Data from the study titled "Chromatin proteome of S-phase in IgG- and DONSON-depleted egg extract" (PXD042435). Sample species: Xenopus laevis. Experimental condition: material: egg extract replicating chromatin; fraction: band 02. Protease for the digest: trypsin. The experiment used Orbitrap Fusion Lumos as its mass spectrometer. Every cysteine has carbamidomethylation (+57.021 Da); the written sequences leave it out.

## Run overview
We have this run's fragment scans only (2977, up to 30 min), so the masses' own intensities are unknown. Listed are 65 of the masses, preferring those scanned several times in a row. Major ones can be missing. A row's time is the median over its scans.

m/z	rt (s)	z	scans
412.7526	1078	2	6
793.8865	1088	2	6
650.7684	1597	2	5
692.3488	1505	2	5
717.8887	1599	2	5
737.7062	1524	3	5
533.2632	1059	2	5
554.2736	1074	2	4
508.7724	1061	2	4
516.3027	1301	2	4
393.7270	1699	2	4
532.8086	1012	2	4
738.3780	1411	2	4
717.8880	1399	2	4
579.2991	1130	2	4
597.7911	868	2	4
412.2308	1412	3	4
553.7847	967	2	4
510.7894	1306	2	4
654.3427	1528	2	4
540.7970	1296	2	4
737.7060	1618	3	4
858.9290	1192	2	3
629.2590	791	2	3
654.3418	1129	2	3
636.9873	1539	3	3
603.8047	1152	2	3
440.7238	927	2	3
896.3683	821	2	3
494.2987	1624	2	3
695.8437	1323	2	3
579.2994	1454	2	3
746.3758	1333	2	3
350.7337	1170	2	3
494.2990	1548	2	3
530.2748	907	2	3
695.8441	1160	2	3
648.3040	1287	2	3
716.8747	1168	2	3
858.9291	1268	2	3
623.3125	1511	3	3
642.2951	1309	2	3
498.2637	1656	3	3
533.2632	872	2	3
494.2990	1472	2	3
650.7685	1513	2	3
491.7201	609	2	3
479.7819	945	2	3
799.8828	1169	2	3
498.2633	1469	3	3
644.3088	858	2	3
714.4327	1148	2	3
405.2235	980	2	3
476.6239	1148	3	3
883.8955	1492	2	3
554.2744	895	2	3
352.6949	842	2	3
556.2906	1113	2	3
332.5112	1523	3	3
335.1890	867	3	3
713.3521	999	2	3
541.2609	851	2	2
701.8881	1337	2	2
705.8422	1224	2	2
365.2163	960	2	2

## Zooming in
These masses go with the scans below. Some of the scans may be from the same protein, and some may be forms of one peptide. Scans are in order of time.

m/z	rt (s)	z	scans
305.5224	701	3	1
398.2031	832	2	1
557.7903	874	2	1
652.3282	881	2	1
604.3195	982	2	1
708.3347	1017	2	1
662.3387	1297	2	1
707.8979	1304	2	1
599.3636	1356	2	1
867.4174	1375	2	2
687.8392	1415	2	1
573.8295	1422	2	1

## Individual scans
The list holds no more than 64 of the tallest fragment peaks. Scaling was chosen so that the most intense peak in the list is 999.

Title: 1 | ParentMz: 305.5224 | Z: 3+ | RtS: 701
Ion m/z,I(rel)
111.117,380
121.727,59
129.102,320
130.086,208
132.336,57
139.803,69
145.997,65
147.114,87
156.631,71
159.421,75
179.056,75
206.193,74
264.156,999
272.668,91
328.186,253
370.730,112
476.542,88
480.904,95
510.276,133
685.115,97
Assignment: unidentified

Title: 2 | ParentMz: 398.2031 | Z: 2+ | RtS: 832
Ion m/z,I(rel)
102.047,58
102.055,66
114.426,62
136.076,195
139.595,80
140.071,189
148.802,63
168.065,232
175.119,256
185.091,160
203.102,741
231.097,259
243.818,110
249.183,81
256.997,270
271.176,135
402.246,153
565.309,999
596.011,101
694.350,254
Assignment: no confident match

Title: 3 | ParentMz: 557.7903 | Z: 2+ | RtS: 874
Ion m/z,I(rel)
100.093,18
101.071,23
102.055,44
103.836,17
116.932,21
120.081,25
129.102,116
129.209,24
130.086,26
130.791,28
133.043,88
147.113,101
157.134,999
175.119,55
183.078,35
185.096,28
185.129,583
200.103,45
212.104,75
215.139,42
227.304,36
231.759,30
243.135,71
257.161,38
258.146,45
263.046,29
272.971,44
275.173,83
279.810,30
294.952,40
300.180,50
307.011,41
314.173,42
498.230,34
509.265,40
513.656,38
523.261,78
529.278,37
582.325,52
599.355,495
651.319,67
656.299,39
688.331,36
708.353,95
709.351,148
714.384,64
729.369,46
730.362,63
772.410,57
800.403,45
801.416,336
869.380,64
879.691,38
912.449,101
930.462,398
Assignment: ALESDPNLQK
Confidence in the match: almost certain, 99%
Protein: E3 ubiquitin-protein ligase RNF213 isoform X1 (LOC108699444, A0A8J1LJB5)
Peak identities: 101.071 (Imm-Q) | 102.055 (Imm-E) | 129.102 (y1-H2O) | 130.086 (y1-NH3) | 147.113 (y1) | 157.134 (a2) | 185.129 (b2) | 212.104 (internal PN) | 215.139 (internal LE-CO) | 243.135 (internal LE) | 257.161 (y2-H2O) | 258.146 (y2-NH3) | 275.173 (y2) | 300.180 (y5++) | 314.173 (b3) | 498.230 (b5-H2O) | 582.325 (y5-NH3) | 599.355 (y5) | 714.384 (y6) | 801.416 (y7) | 912.449 (y8-H2O) | 930.462 (y8)

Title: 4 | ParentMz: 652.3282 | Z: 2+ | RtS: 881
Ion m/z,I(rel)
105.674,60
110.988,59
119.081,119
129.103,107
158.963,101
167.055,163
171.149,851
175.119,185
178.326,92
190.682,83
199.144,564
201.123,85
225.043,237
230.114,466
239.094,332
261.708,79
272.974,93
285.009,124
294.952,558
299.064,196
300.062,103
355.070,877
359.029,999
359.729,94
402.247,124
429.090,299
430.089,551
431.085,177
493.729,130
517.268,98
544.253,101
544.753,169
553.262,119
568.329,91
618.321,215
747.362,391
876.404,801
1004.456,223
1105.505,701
Assignment: VVTQEETDNLR
Confidence in the match: almost certain, 99%
Protein: E3 ubiquitin-protein ligase RNF213 isoform X1 (LOC108699444, A0A8J1LJB5)
Peak identities: 171.149 (a2) | 175.119 (y1) | 199.144 (b2) | 201.123 (internal VT) | 230.114 (internal TQ) | 402.247 (y3) | 493.729 (y8-H2O++) | 517.268 (y4) | 544.253 (y9-H2O++) | 544.753 (y9-NH3++) | 553.262 (y9++) | 618.321 (y5) | 747.362 (y6) | 876.404 (y7) | 1004.456 (y8) | 1105.505 (y9)

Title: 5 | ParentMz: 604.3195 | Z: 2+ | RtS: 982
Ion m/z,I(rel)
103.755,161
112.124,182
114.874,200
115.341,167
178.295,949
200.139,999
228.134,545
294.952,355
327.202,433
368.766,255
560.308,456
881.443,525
Assignment: NLVYSAPTSAGK
Confidence in the match: more likely than not, 80%
Protein: DNA polymerase theta (XELAEV_18011274mg, A0A974DKE6), if the peptide is right
Peak identities: 200.139 (a2) | 228.134 (b2) | 327.202 (b3) | 560.308 (y6) | 881.443 (y9)

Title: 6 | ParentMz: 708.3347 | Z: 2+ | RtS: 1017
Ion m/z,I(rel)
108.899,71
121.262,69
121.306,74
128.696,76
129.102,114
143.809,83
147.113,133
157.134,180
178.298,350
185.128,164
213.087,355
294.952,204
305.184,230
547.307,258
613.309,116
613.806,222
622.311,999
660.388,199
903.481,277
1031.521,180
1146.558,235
Assignment: GDPDQNELIESAK
Confidence in the match: almost certain, 99%
Protein: E3 ubiquitin-protein ligase RNF213 isoform X1 (LOC108699444, A0A8J1LJB5)
Peak identities: 129.102 (y1-H2O) | 147.113 (y1) | 213.087 (internal DP) | 305.184 (y3) | 547.307 (y5) | 613.309 (y11-H2O++) | 613.806 (y11-NH3++) | 622.311 (y11++) | 660.388 (y6) | 903.481 (y8) | 1031.521 (y9) | 1146.558 (y10)

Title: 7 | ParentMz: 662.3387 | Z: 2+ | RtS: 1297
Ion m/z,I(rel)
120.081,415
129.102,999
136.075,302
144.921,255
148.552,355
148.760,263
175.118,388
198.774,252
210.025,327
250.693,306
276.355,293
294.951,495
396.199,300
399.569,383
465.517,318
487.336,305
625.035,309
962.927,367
Assignment: not identified

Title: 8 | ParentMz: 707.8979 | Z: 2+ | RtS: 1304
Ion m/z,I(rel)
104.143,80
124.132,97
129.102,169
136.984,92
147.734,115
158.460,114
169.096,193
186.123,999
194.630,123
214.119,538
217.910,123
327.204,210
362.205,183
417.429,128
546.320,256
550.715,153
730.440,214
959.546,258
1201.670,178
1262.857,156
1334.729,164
Assignment: NVLETQAIALTNK
Confidence in the match: almost certain, 99%
Protein: E3 ubiquitin-protein ligase RNF213 isoform X1 (LOC108699444, A0A8J1LJB5)
Peak identities: 129.102 (y1-H2O) | 186.123 (a2) | 214.119 (b2) | 327.204 (b3) | 362.205 (y3) | 546.320 (y5) | 730.440 (y7) | 959.546 (y9) | 1201.670 (y11)

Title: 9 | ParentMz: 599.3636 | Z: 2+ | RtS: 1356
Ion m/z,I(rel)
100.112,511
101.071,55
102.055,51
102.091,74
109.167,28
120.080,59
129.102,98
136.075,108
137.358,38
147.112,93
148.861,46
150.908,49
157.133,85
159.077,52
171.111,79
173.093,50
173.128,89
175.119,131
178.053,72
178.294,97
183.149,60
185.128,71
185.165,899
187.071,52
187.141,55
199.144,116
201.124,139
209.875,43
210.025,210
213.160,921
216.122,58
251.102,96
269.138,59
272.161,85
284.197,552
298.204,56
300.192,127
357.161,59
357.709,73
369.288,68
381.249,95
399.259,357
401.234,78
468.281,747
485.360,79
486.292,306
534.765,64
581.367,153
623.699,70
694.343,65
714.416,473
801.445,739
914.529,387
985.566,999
Assignment: IVAISPTVLER
Confidence in the match: almost certain, 99%
Protein: E3 ubiquitin-protein ligase RNF213 isoform X1 (LOC108699444, A0A8J1LJB5)
Peak identities: 102.055 (Imm-E) | 157.133 (internal AI-CO) | 171.111 (internal VA) | 173.128 (internal IS-CO) | 175.119 (y1) | 185.128 (internal AI) | 185.165 (a2) | 201.124 (internal IS) | 213.160 (b2) | 272.161 (internal AIS) | 284.197 (b3) | 357.709 (y6++) | 581.367 (b6) | 714.416 (y6) | 801.445 (y7) | 914.529 (y8) | 985.566 (y9)

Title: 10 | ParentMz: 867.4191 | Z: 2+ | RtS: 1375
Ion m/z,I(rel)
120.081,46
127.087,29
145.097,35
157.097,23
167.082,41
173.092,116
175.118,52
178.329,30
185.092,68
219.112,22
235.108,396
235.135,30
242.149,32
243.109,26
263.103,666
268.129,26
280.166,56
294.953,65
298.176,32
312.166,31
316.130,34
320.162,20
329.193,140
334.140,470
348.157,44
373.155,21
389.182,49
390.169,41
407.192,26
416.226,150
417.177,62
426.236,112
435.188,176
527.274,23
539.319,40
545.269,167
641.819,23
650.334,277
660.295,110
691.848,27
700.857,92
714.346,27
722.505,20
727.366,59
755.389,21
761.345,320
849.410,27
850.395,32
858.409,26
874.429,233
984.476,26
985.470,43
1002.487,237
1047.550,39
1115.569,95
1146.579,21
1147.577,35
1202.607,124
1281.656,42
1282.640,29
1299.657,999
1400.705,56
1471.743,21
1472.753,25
Assignment: DFATPSLQITDESPGR
Confidence in the match: almost certain, 99%
Protein: E3 ubiquitin-protein ligase RNF213 isoform X1 (LOC108699444, A0A8J1LJB5)
Peak identities: 120.081 (Imm-F) | 145.097 (internal AT-CO) | 157.097 (internal PS-CO) | 167.082 (internal PS-H2O) | 173.092 (internal AT) | 175.118 (y1) | 185.092 (internal PS) | 219.112 (internal FA) | 235.108 (a2) | 242.149 (internal LQ) | 263.103 (b2) | 280.166 (internal PSL-H2O) | 298.176 (internal PSL) | 312.166 (y3-NH3) | 316.130 (b3-H2O) | 320.162 (internal FAT) | 329.193 (y3) | 334.140 (b3) | 407.192 (a4) | 416.226 (y4) | 417.177 (b4-H2O) | 426.236 (internal PSLQ) | 435.188 (b4) | 539.319 (internal PSLQI) | 545.269 (y5) | 641.819 (y12-NH3++) | 650.334 (y12++) | 660.295 (y6) | 691.848 (y13-H2O++) | 700.857 (y13++) | 714.346 (b7-H2O) | 727.366 (y14-H2O++) | 761.345 (y7) | 874.429 (y8) | 984.476 (y9-H2O) | 985.470 (y9-NH3) | 1002.487 (y9) | 1115.569 (y10) | 1202.607 (y11) | 1281.656 (y12-H2O) | 1282.640 (y12-NH3) | 1299.657 (y12) | 1400.705 (y13) | 1471.743 (y14) | 1472.753 (y14 isotope)

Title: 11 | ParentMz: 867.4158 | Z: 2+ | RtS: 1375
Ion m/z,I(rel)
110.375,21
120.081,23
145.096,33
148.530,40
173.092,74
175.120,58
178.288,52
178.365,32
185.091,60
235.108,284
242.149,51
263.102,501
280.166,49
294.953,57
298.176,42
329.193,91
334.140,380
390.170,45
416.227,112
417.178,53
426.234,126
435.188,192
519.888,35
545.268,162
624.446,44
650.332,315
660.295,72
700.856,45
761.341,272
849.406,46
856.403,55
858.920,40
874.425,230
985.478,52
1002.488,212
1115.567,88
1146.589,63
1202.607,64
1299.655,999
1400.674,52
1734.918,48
The same precursor as scan 10 and at about the same time. The peaks in common include scan 10's y7, y8, y9, y10, y11, y12, y12++ and y13++.
Assignment: DFATPSLQITDESPGR
Confidence in the match: highly likely, 90%
Protein: E3 ubiquitin-protein ligase RNF213 isoform X1 (LOC108699444, A0A8J1LJB5)
Peak identities: 120.081 (Imm-F) | 145.096 (internal AT-CO) | 173.092 (internal AT) | 175.120 (y1) | 185.091 (internal PS) | 235.108 (a2) | 242.149 (internal LQ) | 263.102 (b2) | 280.166 (internal PSL-H2O) | 298.176 (internal PSL) | 329.193 (y3) | 334.140 (b3) | 416.227 (y4) | 417.178 (b4-H2O) | 426.234 (internal PSLQ) | 435.188 (b4) | 545.268 (y5) | 650.332 (y12++) | 660.295 (y6) | 700.856 (y13++) | 761.341 (y7) | 874.425 (y8) | 1002.488 (y9) | 1115.567 (y10) | 1202.607 (y11) | 1299.655 (y12)

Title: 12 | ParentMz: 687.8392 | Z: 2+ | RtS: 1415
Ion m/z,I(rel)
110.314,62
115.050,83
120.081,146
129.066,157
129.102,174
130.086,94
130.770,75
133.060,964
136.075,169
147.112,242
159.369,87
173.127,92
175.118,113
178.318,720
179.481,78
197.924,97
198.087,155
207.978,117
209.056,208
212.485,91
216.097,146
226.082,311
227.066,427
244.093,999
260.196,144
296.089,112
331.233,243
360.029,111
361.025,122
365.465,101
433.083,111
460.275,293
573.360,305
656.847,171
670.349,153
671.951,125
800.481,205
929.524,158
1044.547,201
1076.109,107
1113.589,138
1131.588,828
Assignment: DQSDENILEALK
Confidence in the match: almost certain, 99%
Protein: E3 ubiquitin-protein ligase RNF213 isoform X1 (LOC108699444, A0A8J1LJB5)
Peak identities: 129.102 (y1-H2O) | 130.086 (y1-NH3) | 147.112 (y1) | 216.097 (a2) | 226.082 (b2-H2O) | 227.066 (b2-NH3) | 244.093 (b2) | 260.196 (y2) | 331.233 (y3) | 460.275 (y4) | 573.360 (y5) | 800.481 (y7) | 929.524 (y8) | 1044.547 (y9) | 1113.589 (y10-H2O) | 1131.588 (y10)

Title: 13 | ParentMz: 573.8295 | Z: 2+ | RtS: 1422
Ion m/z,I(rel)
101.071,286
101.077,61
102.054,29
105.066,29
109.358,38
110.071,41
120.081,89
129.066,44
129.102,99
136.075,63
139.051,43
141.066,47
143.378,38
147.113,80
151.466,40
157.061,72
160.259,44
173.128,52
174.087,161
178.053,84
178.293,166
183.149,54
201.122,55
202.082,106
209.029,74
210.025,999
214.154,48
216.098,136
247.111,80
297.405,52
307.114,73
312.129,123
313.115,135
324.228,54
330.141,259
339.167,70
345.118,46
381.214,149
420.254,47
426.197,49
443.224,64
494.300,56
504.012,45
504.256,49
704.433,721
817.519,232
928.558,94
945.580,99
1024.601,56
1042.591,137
Assignment: NSQLPLLSFK
Confidence in the match: almost certain, 99%
Protein: E3 ubiquitin-protein ligase RNF213 isoform X1 (LOC108699444, A0A8J1LJB5)
Peak identities: 101.071 (Imm-Q) | 120.081 (Imm-F) | 129.102 (y1-H2O) | 147.113 (y1) | 173.128 (internal LS-CO) | 174.087 (a2) | 201.122 (internal LS) | 202.082 (b2) | 216.098 (internal SQ) | 312.129 (b3-H2O) | 313.115 (b3-NH3) | 324.228 (internal LPL) | 330.141 (b3) | 381.214 (y3) | 426.197 (b4-NH3) | 443.224 (b4) | 494.300 (y4) | 704.433 (y6) | 817.519 (y7) | 928.558 (y8-NH3) | 945.580 (y8)

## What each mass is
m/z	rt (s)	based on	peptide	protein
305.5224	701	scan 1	unlabelled	-
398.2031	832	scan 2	unlabelled	-
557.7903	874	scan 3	ALESDPNLQK	E3 ubiquitin-protein ligase RNF213 isoform X1 (A0A8J1LJB5)
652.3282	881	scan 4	VVTQEETDNLR	E3 ubiquitin-protein ligase RNF213 isoform X1 (A0A8J1LJB5)
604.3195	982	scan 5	NLVYSAPTSAGK (uncertain)	DNA polymerase theta (A0A974DKE6), if the peptide is right
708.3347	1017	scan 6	GDPDQNELIESAK	E3 ubiquitin-protein ligase RNF213 isoform X1 (A0A8J1LJB5)
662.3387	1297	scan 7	unlabelled	-
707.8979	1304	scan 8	NVLETQAIALTNK	E3 ubiquitin-protein ligase RNF213 isoform X1 (A0A8J1LJB5)
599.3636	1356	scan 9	IVAISPTVLER	E3 ubiquitin-protein ligase RNF213 isoform X1 (A0A8J1LJB5)
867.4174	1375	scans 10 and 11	DFATPSLQITDESPGR	E3 ubiquitin-protein ligase RNF213 isoform X1 (A0A8J1LJB5)
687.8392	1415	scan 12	DQSDENILEALK	E3 ubiquitin-protein ligase RNF213 isoform X1 (A0A8J1LJB5)
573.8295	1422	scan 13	NSQLPLLSFK	E3 ubiquitin-protein ligase RNF213 isoform X1 (A0A8J1LJB5)

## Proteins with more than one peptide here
- Scans 3, 4, 6, 8, 9, 10, 11, 12 and 13: 8 peptides of E3 ubiquitin-protein ligase RNF213 isoform X1 (LOC108699444, A0A8J1LJB5). These scans cover residues 1054-1063, 1680-1689, 2443-2458, 2652-2664, 3076-3088, 3957-3967, 4431-4441 and 5098-5109 of its 5243 residues.